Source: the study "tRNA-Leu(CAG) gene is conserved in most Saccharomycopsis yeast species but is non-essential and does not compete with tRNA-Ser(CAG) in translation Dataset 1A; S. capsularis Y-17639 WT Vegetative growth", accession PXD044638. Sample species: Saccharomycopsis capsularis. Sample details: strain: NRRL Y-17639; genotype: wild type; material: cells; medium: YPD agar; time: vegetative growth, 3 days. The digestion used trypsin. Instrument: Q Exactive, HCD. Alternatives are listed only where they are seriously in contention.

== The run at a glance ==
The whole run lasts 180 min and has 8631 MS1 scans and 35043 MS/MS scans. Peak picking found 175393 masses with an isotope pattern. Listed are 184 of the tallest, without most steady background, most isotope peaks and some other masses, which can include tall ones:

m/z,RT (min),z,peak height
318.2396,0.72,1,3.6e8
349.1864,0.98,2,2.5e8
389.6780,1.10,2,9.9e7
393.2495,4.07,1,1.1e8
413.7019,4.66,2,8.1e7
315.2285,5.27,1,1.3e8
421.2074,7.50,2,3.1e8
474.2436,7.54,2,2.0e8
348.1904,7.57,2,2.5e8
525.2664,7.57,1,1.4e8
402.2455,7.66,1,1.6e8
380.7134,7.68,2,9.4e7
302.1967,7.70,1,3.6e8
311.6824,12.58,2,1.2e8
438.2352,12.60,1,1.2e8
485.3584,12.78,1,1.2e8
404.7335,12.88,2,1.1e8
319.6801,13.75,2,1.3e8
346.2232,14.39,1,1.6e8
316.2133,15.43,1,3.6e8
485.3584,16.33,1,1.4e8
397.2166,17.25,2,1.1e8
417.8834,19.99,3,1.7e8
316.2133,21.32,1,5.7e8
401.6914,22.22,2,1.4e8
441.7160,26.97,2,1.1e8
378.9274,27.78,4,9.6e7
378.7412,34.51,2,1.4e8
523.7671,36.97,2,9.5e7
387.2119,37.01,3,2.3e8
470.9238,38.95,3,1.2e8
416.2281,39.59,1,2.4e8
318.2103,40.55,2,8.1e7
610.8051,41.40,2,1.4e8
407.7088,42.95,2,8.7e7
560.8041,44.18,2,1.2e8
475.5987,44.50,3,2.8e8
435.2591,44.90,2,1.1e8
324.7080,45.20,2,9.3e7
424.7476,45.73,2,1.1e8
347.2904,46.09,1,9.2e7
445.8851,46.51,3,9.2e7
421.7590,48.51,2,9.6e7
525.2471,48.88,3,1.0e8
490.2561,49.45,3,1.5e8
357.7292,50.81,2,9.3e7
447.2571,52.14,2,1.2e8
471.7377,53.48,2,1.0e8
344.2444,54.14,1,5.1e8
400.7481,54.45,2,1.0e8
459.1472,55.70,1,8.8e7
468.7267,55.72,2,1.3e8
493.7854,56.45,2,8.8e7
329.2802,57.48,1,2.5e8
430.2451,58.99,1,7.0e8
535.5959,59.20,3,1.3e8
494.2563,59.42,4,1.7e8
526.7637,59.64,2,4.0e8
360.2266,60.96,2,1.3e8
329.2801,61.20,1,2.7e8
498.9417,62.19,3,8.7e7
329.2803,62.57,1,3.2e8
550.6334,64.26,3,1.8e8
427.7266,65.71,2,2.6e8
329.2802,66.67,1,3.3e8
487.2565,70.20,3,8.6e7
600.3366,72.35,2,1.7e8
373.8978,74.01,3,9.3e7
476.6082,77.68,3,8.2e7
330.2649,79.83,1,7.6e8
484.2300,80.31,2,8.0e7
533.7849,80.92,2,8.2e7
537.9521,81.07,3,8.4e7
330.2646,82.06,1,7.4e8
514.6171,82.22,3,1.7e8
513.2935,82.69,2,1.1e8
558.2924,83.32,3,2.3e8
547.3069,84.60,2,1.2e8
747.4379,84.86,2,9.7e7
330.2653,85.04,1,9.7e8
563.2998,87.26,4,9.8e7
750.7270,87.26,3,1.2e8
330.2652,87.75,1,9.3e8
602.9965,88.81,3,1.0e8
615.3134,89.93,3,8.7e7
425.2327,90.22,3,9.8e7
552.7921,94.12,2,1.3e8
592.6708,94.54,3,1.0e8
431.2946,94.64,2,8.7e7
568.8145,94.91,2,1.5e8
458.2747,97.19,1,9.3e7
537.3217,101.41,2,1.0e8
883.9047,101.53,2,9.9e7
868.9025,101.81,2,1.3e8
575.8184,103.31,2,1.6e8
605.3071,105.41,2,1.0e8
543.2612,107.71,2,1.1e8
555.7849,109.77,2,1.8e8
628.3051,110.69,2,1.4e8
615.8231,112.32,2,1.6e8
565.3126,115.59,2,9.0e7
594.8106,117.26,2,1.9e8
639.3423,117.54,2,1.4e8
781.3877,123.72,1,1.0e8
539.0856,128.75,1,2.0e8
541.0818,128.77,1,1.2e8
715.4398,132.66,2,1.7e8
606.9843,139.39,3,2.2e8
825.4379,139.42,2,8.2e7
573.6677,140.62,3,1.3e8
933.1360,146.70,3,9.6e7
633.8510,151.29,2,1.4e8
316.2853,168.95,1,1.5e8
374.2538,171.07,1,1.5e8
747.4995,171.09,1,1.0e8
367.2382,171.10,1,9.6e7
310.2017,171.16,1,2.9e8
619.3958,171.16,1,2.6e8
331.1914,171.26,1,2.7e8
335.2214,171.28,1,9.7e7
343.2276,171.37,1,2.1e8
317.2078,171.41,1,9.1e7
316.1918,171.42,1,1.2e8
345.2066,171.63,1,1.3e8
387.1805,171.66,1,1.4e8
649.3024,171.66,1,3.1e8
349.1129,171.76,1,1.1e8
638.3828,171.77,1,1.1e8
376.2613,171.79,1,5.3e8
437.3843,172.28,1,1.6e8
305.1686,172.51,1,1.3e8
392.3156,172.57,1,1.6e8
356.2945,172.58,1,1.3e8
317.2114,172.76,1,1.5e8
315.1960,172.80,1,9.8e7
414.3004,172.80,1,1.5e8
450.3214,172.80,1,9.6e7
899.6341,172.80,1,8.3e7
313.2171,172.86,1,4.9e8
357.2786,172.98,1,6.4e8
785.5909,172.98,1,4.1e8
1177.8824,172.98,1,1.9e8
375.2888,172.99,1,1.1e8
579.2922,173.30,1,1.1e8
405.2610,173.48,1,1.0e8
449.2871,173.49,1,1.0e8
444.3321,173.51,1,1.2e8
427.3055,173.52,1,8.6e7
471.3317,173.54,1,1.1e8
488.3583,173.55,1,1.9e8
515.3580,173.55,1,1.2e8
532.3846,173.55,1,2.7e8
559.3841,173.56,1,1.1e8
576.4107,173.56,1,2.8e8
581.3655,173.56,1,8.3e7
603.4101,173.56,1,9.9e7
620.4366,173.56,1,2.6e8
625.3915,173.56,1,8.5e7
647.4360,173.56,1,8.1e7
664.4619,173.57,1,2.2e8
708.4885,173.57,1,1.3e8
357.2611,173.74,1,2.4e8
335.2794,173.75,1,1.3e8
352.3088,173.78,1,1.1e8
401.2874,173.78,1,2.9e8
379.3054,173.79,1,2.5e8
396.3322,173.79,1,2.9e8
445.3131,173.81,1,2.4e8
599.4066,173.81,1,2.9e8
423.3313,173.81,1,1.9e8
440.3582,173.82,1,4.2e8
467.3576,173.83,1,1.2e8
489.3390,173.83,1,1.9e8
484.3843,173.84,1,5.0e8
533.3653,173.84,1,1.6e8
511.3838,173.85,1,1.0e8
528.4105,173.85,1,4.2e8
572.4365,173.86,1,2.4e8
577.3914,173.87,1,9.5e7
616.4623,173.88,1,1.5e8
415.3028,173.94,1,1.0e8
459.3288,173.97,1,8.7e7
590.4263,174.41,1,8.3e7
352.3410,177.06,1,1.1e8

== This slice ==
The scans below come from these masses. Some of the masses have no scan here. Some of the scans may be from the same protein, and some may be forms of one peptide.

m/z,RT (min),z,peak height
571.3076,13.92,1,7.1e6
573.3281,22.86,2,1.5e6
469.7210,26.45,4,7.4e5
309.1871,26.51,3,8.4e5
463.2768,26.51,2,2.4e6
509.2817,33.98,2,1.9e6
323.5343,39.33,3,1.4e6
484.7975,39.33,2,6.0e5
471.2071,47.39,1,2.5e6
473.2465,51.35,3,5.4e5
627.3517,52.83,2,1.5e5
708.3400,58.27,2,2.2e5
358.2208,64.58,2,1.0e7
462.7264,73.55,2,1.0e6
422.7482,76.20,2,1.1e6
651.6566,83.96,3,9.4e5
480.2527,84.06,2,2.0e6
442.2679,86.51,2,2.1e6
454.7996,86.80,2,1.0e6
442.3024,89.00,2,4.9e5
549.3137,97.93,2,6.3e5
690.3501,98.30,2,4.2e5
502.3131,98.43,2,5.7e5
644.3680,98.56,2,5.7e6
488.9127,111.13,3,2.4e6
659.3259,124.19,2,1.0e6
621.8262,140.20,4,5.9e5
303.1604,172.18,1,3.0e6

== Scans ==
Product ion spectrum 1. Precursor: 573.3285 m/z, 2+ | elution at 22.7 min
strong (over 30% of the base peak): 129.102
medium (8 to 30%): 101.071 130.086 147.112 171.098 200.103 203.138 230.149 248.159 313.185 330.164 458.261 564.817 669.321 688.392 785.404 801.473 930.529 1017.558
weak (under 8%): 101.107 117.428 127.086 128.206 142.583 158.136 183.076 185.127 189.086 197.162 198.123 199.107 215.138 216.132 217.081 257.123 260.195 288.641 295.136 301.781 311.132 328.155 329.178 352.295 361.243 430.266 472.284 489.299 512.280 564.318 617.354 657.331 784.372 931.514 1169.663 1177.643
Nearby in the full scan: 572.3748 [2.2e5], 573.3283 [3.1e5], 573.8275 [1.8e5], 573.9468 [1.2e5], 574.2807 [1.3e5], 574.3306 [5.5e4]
Ranked matches:
#1 KSELAQQITK, probability 99%
Source protein: H(+)-transporting V1 sector ATPase subunit E (DASC09_051270, A0AAV5QTA6, Saccharomycopsis crataegensis)
Peak assignments:
y1: 147.112
y2: 248.159
y3: 361.243
y4: 489.299
y5: 617.354
y6: 688.392
y7: 801.473
y8: 930.529
y9: 1017.558
b2: 216.132
b4: 458.261
b6(2+): 329.178
b7: 785.404
y1-18: 129.102
y1-17: 130.086
y2-18: 230.149
y4-17: 472.284
b2-18: 198.123
b2-17: 199.107
b3-17: 328.155
b5-17: 512.280
a1: 101.107
a4: 430.266
p-18(2+): 564.318
p-17(2+): 564.817
int LA: 185.127
int SE-28: 189.086
int AQ: 200.103
int IT: 215.138
int SE: 217.081
int QQ: 257.123
int LAQ: 313.185
int SEL: 330.164
Q immonium: 101.071

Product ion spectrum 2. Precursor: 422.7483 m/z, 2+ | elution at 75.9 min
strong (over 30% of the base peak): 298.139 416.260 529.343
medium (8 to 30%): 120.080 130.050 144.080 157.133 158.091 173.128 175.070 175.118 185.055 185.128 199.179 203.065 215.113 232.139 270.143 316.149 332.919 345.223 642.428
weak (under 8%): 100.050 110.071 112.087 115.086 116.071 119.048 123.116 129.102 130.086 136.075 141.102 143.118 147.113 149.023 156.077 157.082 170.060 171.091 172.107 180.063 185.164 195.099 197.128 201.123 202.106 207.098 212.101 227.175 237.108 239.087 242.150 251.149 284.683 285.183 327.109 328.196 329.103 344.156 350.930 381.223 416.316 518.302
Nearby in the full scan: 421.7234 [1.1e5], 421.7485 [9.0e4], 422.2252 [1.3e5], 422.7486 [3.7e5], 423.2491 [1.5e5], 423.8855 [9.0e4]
Ranked matches:
#1 DSILALGR, probability 99%
Source protein: Branched-chain-amino-acid aminotransferase (DASC09_051450, A0AAV5QUF0, Saccharomycopsis crataegensis)
Peak assignments:
y1: 175.118
y2: 232.139
y3: 345.223
y4: 416.260
y5: 529.343
y6: 642.428
b2: 203.065
b3: 316.149
y1-17: 158.091
y2-17: 215.113
y3-17: 328.196
b2-18: 185.055
b3-18: 298.139
a2: 175.070
int LA-28: 157.133
int SI-28: 173.128
int LA: 185.128
int IL-28: 199.179
int SI: 201.123
int IL: 227.175
int ALG: 242.150
R-17 immonium: 112.087

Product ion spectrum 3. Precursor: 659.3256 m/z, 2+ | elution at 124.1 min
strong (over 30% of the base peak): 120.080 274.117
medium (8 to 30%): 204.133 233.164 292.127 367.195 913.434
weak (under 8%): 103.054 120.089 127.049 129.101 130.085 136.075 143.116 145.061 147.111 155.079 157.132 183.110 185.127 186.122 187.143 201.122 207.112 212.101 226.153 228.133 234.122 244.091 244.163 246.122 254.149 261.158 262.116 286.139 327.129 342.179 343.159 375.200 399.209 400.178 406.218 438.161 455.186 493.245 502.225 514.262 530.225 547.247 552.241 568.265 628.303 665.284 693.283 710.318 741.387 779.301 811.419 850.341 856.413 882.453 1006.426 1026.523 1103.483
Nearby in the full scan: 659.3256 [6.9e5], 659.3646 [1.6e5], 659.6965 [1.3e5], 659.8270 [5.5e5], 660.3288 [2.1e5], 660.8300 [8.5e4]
Ranked matches:
#1 GSFLGDLNFYGK, probability 99%
Source protein: methylmalonate-semialdehyde dehydrogenase (CoA acylating) (DASC09_012000, A0AAV5QHM7, Saccharomycopsis crataegensis)
Peak assignments:
y1: 147.111
y2: 204.133
y3: 367.195
y4: 514.262
y5: 628.303
y6: 741.387
y7: 856.413
y8: 913.434
y9: 1026.523
b2: 145.061
b3: 292.127
y1-18: 129.101
y1-17: 130.085
y2-18: 186.122
b2-18: 127.049
b3-18: 274.117
int LN: 228.133
int FL-28: 233.164
int NF-28: 234.122
int FL: 261.158
int NF: 262.116
int LGD: 286.139
int DLN: 343.159
int LNF: 375.200
int GDLN: 400.178
F immonium: 120.080
Y immonium: 136.075

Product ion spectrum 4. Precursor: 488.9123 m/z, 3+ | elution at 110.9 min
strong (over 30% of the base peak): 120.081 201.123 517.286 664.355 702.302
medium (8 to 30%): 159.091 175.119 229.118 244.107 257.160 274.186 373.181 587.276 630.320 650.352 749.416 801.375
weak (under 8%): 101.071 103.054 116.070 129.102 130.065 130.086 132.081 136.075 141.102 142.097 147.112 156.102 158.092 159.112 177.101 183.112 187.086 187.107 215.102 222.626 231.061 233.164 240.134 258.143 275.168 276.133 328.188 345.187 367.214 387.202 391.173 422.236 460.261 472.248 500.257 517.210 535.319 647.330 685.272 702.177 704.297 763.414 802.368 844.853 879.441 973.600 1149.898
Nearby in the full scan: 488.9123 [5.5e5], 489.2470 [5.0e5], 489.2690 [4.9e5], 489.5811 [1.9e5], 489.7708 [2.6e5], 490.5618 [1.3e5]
Ranked matches:
#1 RSD(me)VDDVFGWVR, probability 50%
#2 R(me)SDVDDVFGWVR, probability 40%
Localization is not certain.
Source protein: Uncharacterized protein (DASC09_024780, A0AAV5QK48, Saccharomycopsis crataegensis)
Peak assignments (best match):
y1: 175.119
y2: 274.186
y3: 460.261
y4: 517.286
y5: 664.355
y6: 763.414
b3: 373.181
b4: 472.248
b5: 587.276
b6: 702.302
b7: 801.375
y1-17: 158.092
y2-17: 257.160
y4-17: 500.257
y5-17: 647.330
b6-17: 685.272
a3: 345.187
int VD-28: 187.107
int D(me)V-28: 201.123
int VD: 215.102
int D(me)V: 229.118
int DD: 231.061
int GW: 244.107
int FGW: 391.173
F immonium: 120.081
W immonium: 159.091

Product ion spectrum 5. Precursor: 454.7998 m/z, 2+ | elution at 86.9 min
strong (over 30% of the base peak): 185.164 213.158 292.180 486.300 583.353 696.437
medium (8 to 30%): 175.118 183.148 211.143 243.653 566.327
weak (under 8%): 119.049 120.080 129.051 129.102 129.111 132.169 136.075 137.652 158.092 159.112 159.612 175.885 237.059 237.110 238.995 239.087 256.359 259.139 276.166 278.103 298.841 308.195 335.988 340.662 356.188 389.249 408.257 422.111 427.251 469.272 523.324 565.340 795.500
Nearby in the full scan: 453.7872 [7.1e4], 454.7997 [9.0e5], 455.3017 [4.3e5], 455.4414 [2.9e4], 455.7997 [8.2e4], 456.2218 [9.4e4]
Ranked matches:
#1 IVIPPLTR, probability 99%
Source protein: NADPH dehydrogenase (DASC09_011110, A0AAV5QGE1, Saccharomycopsis crataegensis)
Peak assignments:
y1: 175.118
y2: 276.166
y3: 389.249
y4: 486.300
y4(2+): 243.653
y5: 583.353
y5(2+): 292.180
y6: 696.437
y7: 795.500
b2: 213.158
y1-17: 158.092
y2-17: 259.139
y4-17: 469.272
y5-18: 565.340
y5-17: 566.327
a2: 185.164
int IP-28: 183.148
int IP: 211.143
int IPP: 308.195

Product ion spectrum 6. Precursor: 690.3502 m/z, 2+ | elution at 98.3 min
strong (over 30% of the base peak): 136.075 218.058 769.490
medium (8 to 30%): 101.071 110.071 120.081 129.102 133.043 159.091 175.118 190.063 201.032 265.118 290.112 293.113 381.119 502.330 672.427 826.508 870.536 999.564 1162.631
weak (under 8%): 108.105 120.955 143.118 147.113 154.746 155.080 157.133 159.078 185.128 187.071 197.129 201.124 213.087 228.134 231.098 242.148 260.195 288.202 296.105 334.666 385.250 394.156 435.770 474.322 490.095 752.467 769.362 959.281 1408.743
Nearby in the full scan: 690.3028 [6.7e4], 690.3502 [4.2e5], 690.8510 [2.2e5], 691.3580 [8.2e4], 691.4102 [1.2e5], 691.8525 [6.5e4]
Ranked matches:
#1 GC(cam)YETPGLTLLR, probability 99%
Source protein: Argininosuccinate synthase (DASC09_049070, A0AAV5QT51, Saccharomycopsis crataegensis)
Peak assignments:
y1: 175.118
y2: 288.202
y4: 502.330
y6: 672.427
y7: 769.490
y7(2+): 385.250
y8: 870.536
y8(2+): 435.770
y9: 999.564
y10: 1162.631
b2: 218.058
b3: 381.119
y7-17: 752.467
a2: 190.063
int PG: 155.080
int ET-18: 213.087
int ET: 231.098
int YE-28: 265.118
int YE: 293.113
int YET: 394.156
C(cam) immonium: 133.043
Y immonium: 136.075

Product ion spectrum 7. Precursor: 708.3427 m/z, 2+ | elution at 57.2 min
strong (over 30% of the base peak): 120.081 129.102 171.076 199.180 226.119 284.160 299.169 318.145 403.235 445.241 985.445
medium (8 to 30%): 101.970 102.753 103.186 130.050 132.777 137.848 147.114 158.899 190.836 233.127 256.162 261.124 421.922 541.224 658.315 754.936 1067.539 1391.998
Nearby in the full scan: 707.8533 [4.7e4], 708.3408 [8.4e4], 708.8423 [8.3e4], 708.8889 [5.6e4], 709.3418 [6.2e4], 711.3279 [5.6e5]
Ranked matches: no reliable match

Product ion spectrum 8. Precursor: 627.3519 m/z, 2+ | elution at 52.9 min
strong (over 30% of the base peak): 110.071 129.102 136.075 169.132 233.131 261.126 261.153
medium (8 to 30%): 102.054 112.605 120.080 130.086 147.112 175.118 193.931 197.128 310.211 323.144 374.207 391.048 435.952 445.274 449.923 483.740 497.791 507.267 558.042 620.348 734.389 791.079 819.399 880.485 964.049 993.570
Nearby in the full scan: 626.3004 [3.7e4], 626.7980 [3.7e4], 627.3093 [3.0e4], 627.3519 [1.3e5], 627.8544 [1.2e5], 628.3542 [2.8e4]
Ranked matches:
#1 M(ox)LIGQHIALNK, probability 99%
Source protein: Protein-serine/threonine kinase (DASC09_027980, A0AAV5QMT5, Saccharomycopsis crataegensis)
Peak assignments:
y1: 147.112
y2: 261.153
y4: 445.274
y8: 880.485
y9: 993.570
b2: 261.126
b3: 374.207
y1-18: 129.102
y1-17: 130.086
b2-64: 197.128
b3-64: 310.211
a2: 233.131
int GQH: 323.144
H immonium: 110.071

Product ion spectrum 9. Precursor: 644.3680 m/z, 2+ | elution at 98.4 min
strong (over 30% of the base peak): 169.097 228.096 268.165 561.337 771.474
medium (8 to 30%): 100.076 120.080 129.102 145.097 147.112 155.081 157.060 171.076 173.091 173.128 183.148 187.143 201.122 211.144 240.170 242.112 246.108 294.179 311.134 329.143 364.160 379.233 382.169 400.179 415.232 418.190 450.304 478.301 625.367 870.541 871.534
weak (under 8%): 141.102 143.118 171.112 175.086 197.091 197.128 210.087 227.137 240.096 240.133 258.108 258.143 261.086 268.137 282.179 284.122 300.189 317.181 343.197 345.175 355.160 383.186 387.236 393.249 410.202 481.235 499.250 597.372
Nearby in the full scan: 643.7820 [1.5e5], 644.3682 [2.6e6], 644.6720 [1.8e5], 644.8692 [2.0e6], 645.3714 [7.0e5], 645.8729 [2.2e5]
Ranked matches:
#1 ATSASVPLPAVFK, probability 99%
Source protein: L2 (DASC09_023710, A0AAV5QK44, Saccharomycopsis crataegensis)
Peak assignments:
y1: 147.112
y2: 294.179
y3: 393.249
y5: 561.337
y7: 771.474
y8: 870.541
b2: 173.091
b5: 418.190
y1-18: 129.102
b2-18: 155.081
b3-18: 242.112
b5-18: 400.179
b6-18: 499.250
a2: 145.097
int PA-28: 141.102
int AV-28: 143.118
int PA: 169.097
int AV: 171.112
int PL-28: 183.148
int VP: 197.128
int PL: 211.144
int SAS-18: 228.096
int ASV-18: 240.133
int SAS: 246.108
int ASV: 258.143
int PAV: 268.165
int LPA: 282.179
int SASV: 345.175
int PLPA: 379.233
int PAVF: 415.232
int PLPAV: 478.301
int PLPAVF: 625.367
F immonium: 120.080

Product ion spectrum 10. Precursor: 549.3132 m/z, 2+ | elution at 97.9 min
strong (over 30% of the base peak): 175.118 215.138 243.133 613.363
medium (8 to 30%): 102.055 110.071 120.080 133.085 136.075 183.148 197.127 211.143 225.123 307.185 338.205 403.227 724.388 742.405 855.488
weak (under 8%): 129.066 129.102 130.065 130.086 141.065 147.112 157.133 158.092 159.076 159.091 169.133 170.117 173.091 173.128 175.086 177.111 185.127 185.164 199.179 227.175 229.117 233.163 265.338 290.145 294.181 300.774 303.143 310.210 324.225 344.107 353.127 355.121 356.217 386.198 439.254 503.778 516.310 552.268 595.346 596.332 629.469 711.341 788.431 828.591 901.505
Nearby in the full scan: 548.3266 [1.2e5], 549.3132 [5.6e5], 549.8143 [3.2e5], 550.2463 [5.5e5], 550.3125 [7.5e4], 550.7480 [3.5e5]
Ranked matches:
#1 ELLEPILDR, probability 99%
Source protein: Tubulin alpha chain (DASC09_039310, A0AAV5QPW4, Saccharomycopsis crataegensis)
Peak assignments:
y1: 175.118
y2: 290.145
y3: 403.227
y4: 516.310
y5: 613.363
y5(2+): 307.185
y6: 742.405
y7: 855.488
b2: 243.133
b3: 356.217
y1-17: 158.092
y3-17: 386.198
y5-17: 596.332
y6-18: 724.388
b2-18: 225.123
b3-18: 338.205
a1: 102.055
a2: 215.138
int PI-28: 183.148
int LL-28: 199.179
int PI: 211.143
int LL: 227.175
int LD: 229.117
int PIL: 324.225
int PILD: 439.254

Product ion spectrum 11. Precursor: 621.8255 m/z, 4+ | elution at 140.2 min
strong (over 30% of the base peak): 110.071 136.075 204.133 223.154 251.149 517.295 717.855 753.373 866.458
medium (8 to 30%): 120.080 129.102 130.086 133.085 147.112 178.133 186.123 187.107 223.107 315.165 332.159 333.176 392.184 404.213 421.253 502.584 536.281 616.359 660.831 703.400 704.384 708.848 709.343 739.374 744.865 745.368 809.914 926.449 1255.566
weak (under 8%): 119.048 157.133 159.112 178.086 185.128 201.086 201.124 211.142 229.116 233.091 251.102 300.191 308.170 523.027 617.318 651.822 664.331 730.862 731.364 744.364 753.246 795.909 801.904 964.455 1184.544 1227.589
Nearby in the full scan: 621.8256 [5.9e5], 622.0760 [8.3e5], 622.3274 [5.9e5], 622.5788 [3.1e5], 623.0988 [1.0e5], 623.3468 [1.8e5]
Ranked matches:
#1 HLGLQEN(deam)ADRISAAVYEVIAEGK, probability 65%
#2 HLGLQENADRISAAVYEVIAEGK as its M+1 isotope, probability 15%
#3 HLGLQ(deam)ENADRISAAVYEVIAEGK, probability 10%
A deamidated peptide is hard to tell from a heavier isotope of the unmodified one.
Source protein: Isocitrate dehydrogenase [NAD] subunit 1, mitochondrial (DASC09_048570, A0AAV5QSH8, Saccharomycopsis crataegensis)
Peak assignments (best match):
y1: 147.112
y2: 204.133
y3: 333.176
y4: 404.213
y5: 517.295
y6: 616.359
b2: 251.149
b3: 308.170
b4: 421.253
b14(2+): 739.374
y1-18: 129.102
y1-17: 130.086
y2-18: 186.123
y2-17: 187.107
y3-18: 315.165
b14-17(2+): 730.862
b17-17(2+): 926.449
a2: 223.154
p-18(4+): 617.318
int IA-28: 157.133
int IA: 185.128
int AE: 201.086
int IS: 201.124
int EV: 229.116
H immonium: 110.071
Y immonium: 136.075
b14-17(2+) 13C: 731.364

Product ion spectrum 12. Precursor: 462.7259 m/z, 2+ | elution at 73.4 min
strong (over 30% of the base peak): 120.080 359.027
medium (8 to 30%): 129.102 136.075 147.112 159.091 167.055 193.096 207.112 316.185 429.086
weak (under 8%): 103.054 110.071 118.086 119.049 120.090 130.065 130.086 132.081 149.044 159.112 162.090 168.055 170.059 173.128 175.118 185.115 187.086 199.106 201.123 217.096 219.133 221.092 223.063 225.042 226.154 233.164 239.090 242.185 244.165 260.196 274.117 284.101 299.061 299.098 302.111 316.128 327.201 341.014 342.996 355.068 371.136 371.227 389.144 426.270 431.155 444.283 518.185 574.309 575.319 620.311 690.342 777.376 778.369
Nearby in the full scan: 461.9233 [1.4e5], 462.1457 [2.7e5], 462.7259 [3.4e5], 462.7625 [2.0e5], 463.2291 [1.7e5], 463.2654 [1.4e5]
Ranked matches:
#1 FSDWELK, probability 95%
Source protein: proline--tRNA ligase (DASC09_036560, A0AAV5QP41, Saccharomycopsis crataegensis)
Peak assignments:
y1: 147.112
y2: 260.196
y4: 575.319
y5: 690.342
y6: 777.376
y1-18: 129.102
y1-17: 130.086
y2-18: 242.185
y3-18: 371.227
b2-18: 217.096
a2: 207.112
int SDW-18: 371.136
int SDW: 389.144
int DWE: 431.155
int SDWE: 518.185
F immonium: 120.080
W immonium: 159.091

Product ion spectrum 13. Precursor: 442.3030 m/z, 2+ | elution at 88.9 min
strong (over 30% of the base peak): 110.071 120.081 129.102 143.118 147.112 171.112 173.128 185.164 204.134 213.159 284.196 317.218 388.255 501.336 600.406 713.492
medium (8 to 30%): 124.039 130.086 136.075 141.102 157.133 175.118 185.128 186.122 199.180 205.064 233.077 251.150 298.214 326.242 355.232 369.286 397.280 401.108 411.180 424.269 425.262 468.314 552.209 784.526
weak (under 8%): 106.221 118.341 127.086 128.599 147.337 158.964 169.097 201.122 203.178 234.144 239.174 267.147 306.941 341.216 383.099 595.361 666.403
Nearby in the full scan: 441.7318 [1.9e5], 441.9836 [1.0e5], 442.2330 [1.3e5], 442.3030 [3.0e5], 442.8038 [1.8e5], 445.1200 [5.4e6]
Ranked matches:
#1 VAIVLALGK, probability 99%
Source protein: Translation initiation factor RLI1 (DASC09_002860, A0AAV5QDY8, Saccharomycopsis crataegensis)
Peak assignments:
y1: 147.112
y2: 204.134
y3: 317.218
y4: 388.255
y5: 501.336
y6: 600.406
y7: 713.492
y8: 784.526
b2: 171.112
b3: 284.196
y1-18: 129.102
y1-17: 130.086
y2-18: 186.122
a2: 143.118
int AI-28: 157.133
int AI: 185.128
int IV-28: 185.164
int IV: 213.159
int LAL: 298.214
int IVL: 326.242
int LALG: 355.232
int AIVL: 397.280

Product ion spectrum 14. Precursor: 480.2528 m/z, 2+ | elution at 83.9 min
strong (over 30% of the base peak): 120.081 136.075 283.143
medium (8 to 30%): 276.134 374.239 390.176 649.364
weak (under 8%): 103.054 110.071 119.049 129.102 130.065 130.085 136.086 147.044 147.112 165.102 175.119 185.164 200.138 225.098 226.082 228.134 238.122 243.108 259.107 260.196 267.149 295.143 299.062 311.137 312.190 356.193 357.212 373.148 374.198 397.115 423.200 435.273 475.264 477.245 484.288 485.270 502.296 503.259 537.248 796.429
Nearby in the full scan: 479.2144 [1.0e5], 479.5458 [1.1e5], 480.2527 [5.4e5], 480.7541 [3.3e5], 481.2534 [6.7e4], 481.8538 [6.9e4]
Ranked matches:
#1 YFFQNLK, probability 99%
Source protein: Guanine nucleotide-binding protein subunit alpha (DASC09_032840, A0AAV5QMT7, Saccharomycopsis crataegensis)
Peak assignments:
y1: 147.112
y2: 260.196
y3: 374.239
y4: 502.296
y5: 649.364
y6: 796.429
b2: 311.137
y1-18: 129.102
y1-17: 130.085
y3-17: 357.212
y4-18: 484.288
y4-17: 485.270
a2: 283.143
int NL-28: 200.138
int NL: 228.134
int QN: 243.108
int FF-28: 267.149
int FQ: 276.134
int FF: 295.143
int QNL: 356.193
int FQN: 390.176
int FFQ: 423.200
int FQNL: 503.259
F immonium: 120.081
Y immonium: 136.075

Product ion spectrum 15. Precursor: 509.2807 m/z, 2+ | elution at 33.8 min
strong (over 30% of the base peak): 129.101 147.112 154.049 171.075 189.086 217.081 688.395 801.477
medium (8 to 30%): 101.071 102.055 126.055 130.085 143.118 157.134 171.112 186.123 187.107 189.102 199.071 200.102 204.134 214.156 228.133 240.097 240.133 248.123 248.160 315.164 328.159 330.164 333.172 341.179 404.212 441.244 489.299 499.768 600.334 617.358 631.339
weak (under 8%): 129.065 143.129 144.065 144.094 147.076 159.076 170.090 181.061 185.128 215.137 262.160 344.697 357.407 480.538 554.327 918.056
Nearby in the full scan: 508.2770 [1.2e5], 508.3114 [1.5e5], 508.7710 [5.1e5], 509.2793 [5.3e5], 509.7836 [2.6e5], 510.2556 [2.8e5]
Relative to scan 1, this peptide measures about 128.10 Da lighter. The peaks in common include that scan's y1, y2, y4, y5, y6 and y7. Shifted by that mass: scan 1's b4 to 330.164 (b3 here).
Ranked matches:
#1 SELAQQITK, probability 99%
Source protein: H(+)-transporting V1 sector ATPase subunit E (DASC09_051270, A0AAV5QTA6, Saccharomycopsis crataegensis)
Peak assignments:
y1: 147.112
y2: 248.160
y4: 489.299
y5: 617.358
y6: 688.395
y6(2+): 344.697
y7: 801.477
b2: 217.081
b3: 330.164
y1-18: 129.101
y1-17: 130.085
y5-17: 600.334
b2-18: 199.071
a2: 189.086
int LA-28: 157.134
int LA: 185.128
int AQ: 200.102
int IT: 215.137
int AQQ: 328.159
int LAQQ: 441.244
Q immonium: 101.071
E immonium: 102.055

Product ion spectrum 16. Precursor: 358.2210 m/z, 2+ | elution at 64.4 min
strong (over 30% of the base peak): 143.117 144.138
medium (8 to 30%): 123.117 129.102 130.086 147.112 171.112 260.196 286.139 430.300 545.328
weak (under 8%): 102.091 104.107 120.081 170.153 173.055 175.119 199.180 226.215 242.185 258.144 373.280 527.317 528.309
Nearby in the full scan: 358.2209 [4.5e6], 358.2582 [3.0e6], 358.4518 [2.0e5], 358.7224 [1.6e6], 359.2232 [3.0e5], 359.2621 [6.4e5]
Ranked matches:
#1 AVDGLLK, probability 98%
Source protein: 3,4-dihydroxy-2-butanone 4-phosphate synthase (DASC09_058060, A0AAV5QVK6, Saccharomycopsis crataegensis)
Peak assignments:
y1: 147.112
y2: 260.196
y3: 373.280
y4: 430.300
y5: 545.328
b2: 171.112
b3: 286.139
y1-18: 129.102
y1-17: 130.086
y2-18: 242.185
y5-18: 527.317
a2: 143.117
a3: 258.144
int DG: 173.055

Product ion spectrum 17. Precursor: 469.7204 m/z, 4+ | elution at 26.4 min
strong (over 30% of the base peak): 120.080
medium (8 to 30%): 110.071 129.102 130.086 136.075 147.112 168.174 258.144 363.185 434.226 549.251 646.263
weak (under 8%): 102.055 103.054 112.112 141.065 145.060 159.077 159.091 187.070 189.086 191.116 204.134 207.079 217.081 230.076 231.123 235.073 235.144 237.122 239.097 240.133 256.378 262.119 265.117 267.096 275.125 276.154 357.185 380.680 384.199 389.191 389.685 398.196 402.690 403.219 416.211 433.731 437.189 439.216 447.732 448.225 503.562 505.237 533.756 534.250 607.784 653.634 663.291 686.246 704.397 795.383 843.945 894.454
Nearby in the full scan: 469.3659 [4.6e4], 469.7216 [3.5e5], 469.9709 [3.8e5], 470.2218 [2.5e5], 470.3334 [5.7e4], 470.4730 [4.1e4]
Ranked matches:
#1 KHHQTYVN(deam)GFNDASEK, probability 95%
Source protein: Superoxide dismutase (DASC09_019920, A0AAV5QJ74, Saccharomycopsis crataegensis)
Peak assignments:
y1: 147.112
y2: 276.154
y3: 363.185
y4: 434.226
y5: 549.251
y5(2+): 275.125
y6: 663.291
b3: 403.219
b6: 795.383
b6(2+): 398.196
b7: 894.454
b7(2+): 447.732
b8(2+): 505.237
b9(2+): 533.756
b14(3+): 534.250
y1-18: 129.102
y1-17: 130.086
y2-18: 258.144
y4-18: 416.211
y6-17: 646.263
b6-18(2+): 389.191
b6-17(2+): 389.685
b7-17(2+): 439.216
int AS-18: 141.065
int AS: 159.077
int DA: 187.070
int SE-28: 189.086
int SE: 217.081
int ND: 230.076
int TY-28: 237.122
int FN: 262.119
int TY: 265.117
E immonium: 102.055
H immonium: 110.071
F immonium: 120.080
Y immonium: 136.075

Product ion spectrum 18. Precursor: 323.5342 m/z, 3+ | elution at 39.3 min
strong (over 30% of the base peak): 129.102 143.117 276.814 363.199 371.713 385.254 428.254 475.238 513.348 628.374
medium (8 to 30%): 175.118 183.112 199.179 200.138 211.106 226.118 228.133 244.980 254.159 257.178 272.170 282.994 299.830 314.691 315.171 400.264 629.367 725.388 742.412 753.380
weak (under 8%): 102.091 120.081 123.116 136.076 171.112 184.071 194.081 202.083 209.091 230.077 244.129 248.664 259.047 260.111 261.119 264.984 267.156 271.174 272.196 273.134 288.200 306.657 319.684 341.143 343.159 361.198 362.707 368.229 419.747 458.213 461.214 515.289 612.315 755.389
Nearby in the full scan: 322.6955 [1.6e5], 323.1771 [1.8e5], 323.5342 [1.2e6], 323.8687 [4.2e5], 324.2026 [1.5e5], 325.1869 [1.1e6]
Ranked matches:
#1 LLNDKPRL, probability 99%
Source protein: 2,4-dienoyl-CoA reductase [(3E)-enoyl-CoA-producing] (DASC09_056860, A0AAV5QV94, Saccharomycopsis crataegensis)
Peak assignments:
y2: 288.200
y3: 385.254
y4: 513.348
y4(2+): 257.178
y5: 628.374
y5(2+): 314.691
y6: 742.412
y6(2+): 371.713
y7(2+): 428.254
y2-17: 271.174
y3-17: 368.229
y4-17(2+): 248.664
y6-17: 725.388
y6-18(2+): 362.707
y6-17(2+): 363.199
a2: 199.179
int LN-28: 200.138
int ND-28: 202.083
int LN: 228.133
int ND: 230.077
int DK: 244.129
int PR: 254.159
int LND: 343.159

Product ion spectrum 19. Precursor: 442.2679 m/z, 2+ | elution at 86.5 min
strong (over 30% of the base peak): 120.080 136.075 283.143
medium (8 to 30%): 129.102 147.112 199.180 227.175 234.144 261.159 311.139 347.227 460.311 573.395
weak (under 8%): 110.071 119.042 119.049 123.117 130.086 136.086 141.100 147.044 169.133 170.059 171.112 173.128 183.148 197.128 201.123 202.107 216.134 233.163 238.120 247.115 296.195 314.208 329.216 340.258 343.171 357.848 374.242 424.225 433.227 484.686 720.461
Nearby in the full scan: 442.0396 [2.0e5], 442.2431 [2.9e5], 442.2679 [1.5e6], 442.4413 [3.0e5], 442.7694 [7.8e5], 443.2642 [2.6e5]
Ranked matches:
#1 YFLIISK, probability 99%
Source protein: Protein BCP1 (DASC09_020990, A0AAV5QJI4, Saccharomycopsis crataegensis)
Peak assignments:
y1: 147.112
y2: 234.144
y3: 347.227
y4: 460.311
y5: 573.395
y6: 720.461
b2: 311.139
b3: 424.225
y1-18: 129.102
y1-17: 130.086
y2-18: 216.134
y3-18: 329.216
a2: 283.143
int IS-28: 173.128
int LI-28: 199.180
int IS: 201.123
int LI: 227.175
int FL-28: 233.163
int FL: 261.159
int IIS-18: 296.195
int IIS: 314.208
int LII: 340.258
int FLI: 374.242
F immonium: 120.080
Y immonium: 136.075

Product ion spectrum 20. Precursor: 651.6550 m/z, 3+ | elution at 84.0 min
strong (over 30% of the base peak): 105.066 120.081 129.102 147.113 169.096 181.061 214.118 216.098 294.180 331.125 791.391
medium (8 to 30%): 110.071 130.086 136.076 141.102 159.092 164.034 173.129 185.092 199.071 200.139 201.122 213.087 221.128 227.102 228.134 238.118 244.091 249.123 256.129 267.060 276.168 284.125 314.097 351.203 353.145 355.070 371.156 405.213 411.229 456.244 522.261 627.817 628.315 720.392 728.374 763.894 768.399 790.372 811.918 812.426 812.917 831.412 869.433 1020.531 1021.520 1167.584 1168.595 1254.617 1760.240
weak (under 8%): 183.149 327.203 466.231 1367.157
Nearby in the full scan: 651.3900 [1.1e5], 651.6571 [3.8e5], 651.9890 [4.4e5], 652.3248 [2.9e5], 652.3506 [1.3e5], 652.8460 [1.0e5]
Ranked matches:
#1 TGGNTPLGAYVYSVYDFK as its M+1 isotope, probability 20%
#2 TGGN(deam)TPLGAYVYSVYDFK, probability 5%
#3 another sequence or form, probability 75%
A deamidated peptide is hard to tell from a heavier isotope of the unmodified one.
Source protein: Proteasome assembly chaperone 4 (DASC09_040970, A0AAV5QQL4, Saccharomycopsis crataegensis), if the peptide is right
Peak assignments (best match):
y1: 147.113
y2: 294.180
y10: 1254.617
y10(2+): 627.817
y14(2+): 811.918
b3: 216.098
y1-18: 129.102
y1-17: 130.086
int LGAY: 405.213
F immonium: 120.081
Y immonium: 136.076
y10(2+) 13C: 628.315
y14(2+) 13C: 812.426

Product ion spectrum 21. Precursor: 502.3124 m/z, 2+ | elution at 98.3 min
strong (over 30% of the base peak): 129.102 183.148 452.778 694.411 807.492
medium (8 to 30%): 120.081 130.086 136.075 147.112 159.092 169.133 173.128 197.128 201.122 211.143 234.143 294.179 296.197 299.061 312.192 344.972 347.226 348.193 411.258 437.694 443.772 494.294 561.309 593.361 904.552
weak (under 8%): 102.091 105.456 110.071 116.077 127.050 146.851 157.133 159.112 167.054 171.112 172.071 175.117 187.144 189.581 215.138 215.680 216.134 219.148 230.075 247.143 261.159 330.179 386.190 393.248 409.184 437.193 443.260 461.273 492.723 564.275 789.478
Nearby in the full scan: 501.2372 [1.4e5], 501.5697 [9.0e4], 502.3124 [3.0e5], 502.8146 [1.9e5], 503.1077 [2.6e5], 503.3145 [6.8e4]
Ranked matches:
#1 VPITVFLSK, probability 99%
Source protein: Proteasome assembly chaperone 4 (DASC09_040970, A0AAV5QQL4, Saccharomycopsis crataegensis)
Peak assignments:
y1: 147.112
y2: 234.143
y3: 347.226
y4: 494.294
y5: 593.361
y6: 694.411
y7: 807.492
y8: 904.552
y8(2+): 452.778
b2: 197.128
b4: 411.258
y1-18: 129.102
y1-17: 130.086
y2-18: 216.134
y7-18: 789.478
y8-18(2+): 443.772
b4-18: 393.248
a2: 169.133
int TV-28: 173.128
int PI-28: 183.148
int IT-28: 187.144
int TV: 201.122
int PI: 211.143
int IT: 215.138
int VF-28: 219.148
int VF: 247.143
int FL: 261.159
int PIT-18: 294.179
int PIT: 312.192
int ITVF: 461.273
F immonium: 120.081

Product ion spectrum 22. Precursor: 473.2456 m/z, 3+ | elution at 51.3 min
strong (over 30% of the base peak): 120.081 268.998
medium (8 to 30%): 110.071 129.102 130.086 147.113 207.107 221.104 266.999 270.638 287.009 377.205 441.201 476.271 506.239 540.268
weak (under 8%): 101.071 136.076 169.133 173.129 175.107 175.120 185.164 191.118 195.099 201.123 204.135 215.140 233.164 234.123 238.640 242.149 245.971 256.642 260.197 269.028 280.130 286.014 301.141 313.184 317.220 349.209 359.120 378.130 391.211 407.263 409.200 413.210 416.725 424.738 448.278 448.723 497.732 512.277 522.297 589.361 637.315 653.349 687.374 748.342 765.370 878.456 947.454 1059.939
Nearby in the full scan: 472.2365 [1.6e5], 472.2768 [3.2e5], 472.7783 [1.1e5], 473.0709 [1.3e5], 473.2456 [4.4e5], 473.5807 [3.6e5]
Ranked matches: unknown

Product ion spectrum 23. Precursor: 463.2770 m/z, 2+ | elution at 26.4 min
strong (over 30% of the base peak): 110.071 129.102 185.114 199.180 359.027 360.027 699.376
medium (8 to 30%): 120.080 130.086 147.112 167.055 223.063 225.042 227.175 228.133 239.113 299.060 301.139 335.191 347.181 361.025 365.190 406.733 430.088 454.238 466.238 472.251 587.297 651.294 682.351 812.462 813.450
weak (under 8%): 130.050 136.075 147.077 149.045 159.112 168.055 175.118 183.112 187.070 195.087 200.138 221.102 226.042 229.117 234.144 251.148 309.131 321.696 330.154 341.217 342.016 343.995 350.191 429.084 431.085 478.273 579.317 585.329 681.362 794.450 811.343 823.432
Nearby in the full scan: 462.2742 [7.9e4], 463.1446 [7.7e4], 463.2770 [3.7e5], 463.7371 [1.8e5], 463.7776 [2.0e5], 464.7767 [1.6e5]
Ranked matches:
#1 ILNIHTSK, probability 99%
Source protein: 26S proteasome regulatory subunit 4 homolog (DASC09_026960, A0AAV5QLB6, Saccharomycopsis crataegensis)
Peak assignments:
y1: 147.112
y2: 234.144
y3: 335.191
y4: 472.251
y5: 585.329
y6: 699.376
y6(2+): 350.191
y7: 812.462
y7(2+): 406.733
b2: 227.175
b3: 341.217
y1-18: 129.102
y1-17: 130.086
y4-18: 454.238
y6-18: 681.362
y6-17: 682.351
y7-18: 794.450
a2: 199.180
int NIH: 365.190
int NIHT: 466.238
int LNIH: 478.273
H immonium: 110.071

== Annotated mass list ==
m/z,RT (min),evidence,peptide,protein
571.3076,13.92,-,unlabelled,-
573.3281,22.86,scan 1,KSELAQQITK,H(+)-transporting V1 sector ATPase subunit E (A0AAV5QTA6)
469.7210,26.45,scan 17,KHHQTYVN(deam)GFNDASEK,Superoxide dismutase (A0AAV5QJ74)
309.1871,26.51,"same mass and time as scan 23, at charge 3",ILNIHTSK,26S proteasome regulatory subunit 4 homolog (A0AAV5QLB6)
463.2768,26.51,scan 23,ILNIHTSK,26S proteasome regulatory subunit 4 homolog (A0AAV5QLB6)
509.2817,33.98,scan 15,SELAQQITK,H(+)-transporting V1 sector ATPase subunit E (A0AAV5QTA6)
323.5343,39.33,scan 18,LLNDKPRL,"2,4-dienoyl-CoA reductase [(3E)-enoyl-CoA-producing] (A0AAV5QV94)"
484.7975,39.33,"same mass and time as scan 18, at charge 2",LLNDKPRL,"2,4-dienoyl-CoA reductase [(3E)-enoyl-CoA-producing] (A0AAV5QV94)"
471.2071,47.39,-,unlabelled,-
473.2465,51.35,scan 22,unlabelled,-
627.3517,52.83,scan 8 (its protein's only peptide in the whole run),M(ox)LIGQHIALNK,Protein-serine/threonine kinase (A0AAV5QMT5) (rests on one peptide)
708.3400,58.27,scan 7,unlabelled,-
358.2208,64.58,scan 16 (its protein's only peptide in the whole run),AVDGLLK,"3,4-dihydroxy-2-butanone 4-phosphate synthase (A0AAV5QVK6) (rests on one peptide)"
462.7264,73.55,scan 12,FSDWELK,proline--tRNA ligase (A0AAV5QP41)
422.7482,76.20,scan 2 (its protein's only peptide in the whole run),DSILALGR,Branched-chain-amino-acid aminotransferase (A0AAV5QUF0) (rests on one peptide)
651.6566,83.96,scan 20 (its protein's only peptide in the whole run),TGGNTPLGAYVYSVYDFK as its M+1 isotope (only a guess),"Proteasome assembly chaperone 4 (A0AAV5QQL4), if the peptide is right (rests on one peptide)"
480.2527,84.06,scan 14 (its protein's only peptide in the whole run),YFFQNLK,Guanine nucleotide-binding protein subunit alpha (A0AAV5QMT7) (rests on one peptide)
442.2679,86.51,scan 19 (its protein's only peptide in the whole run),YFLIISK,Protein BCP1 (A0AAV5QJI4) (rests on one peptide)
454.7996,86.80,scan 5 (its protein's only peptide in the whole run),IVIPPLTR,NADPH dehydrogenase (A0AAV5QGE1) (rests on one peptide)
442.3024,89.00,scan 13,VAIVLALGK,Translation initiation factor RLI1 (A0AAV5QDY8)
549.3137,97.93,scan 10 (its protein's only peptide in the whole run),ELLEPILDR,Tubulin alpha chain (A0AAV5QPW4) (rests on one peptide)
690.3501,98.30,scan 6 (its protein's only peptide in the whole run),GC(cam)YETPGLTLLR,Argininosuccinate synthase (A0AAV5QT51) (rests on one peptide)
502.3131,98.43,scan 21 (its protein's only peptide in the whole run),VPITVFLSK,Proteasome assembly chaperone 4 (A0AAV5QQL4) (rests on one peptide)
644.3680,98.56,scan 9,ATSASVPLPAVFK,L2 (A0AAV5QK44)
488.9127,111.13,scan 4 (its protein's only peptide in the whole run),RSD(me)VDDVFGWVR (site uncertain),Uncharacterized protein (A0AAV5QK48) (rests on one peptide)
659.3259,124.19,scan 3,GSFLGDLNFYGK,methylmalonate-semialdehyde dehydrogenase (CoA acylating) (A0AAV5QHM7)
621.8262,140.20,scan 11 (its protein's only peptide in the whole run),HLGLQEN(deam)ADRISAAVYEVIAEGK (uncertain),"Isocitrate dehydrogenase [NAD] subunit 1, mitochondrial (A0AAV5QSH8) (rests on one peptide)"
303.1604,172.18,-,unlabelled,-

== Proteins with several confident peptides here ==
- Scans 1 and 15: 2 peptides of H(+)-transporting V1 sector ATPase subunit E (DASC09_051270, A0AAV5QTA6, Saccharomycopsis crataegensis). These scans cover residues 67-76 of its 230 residues.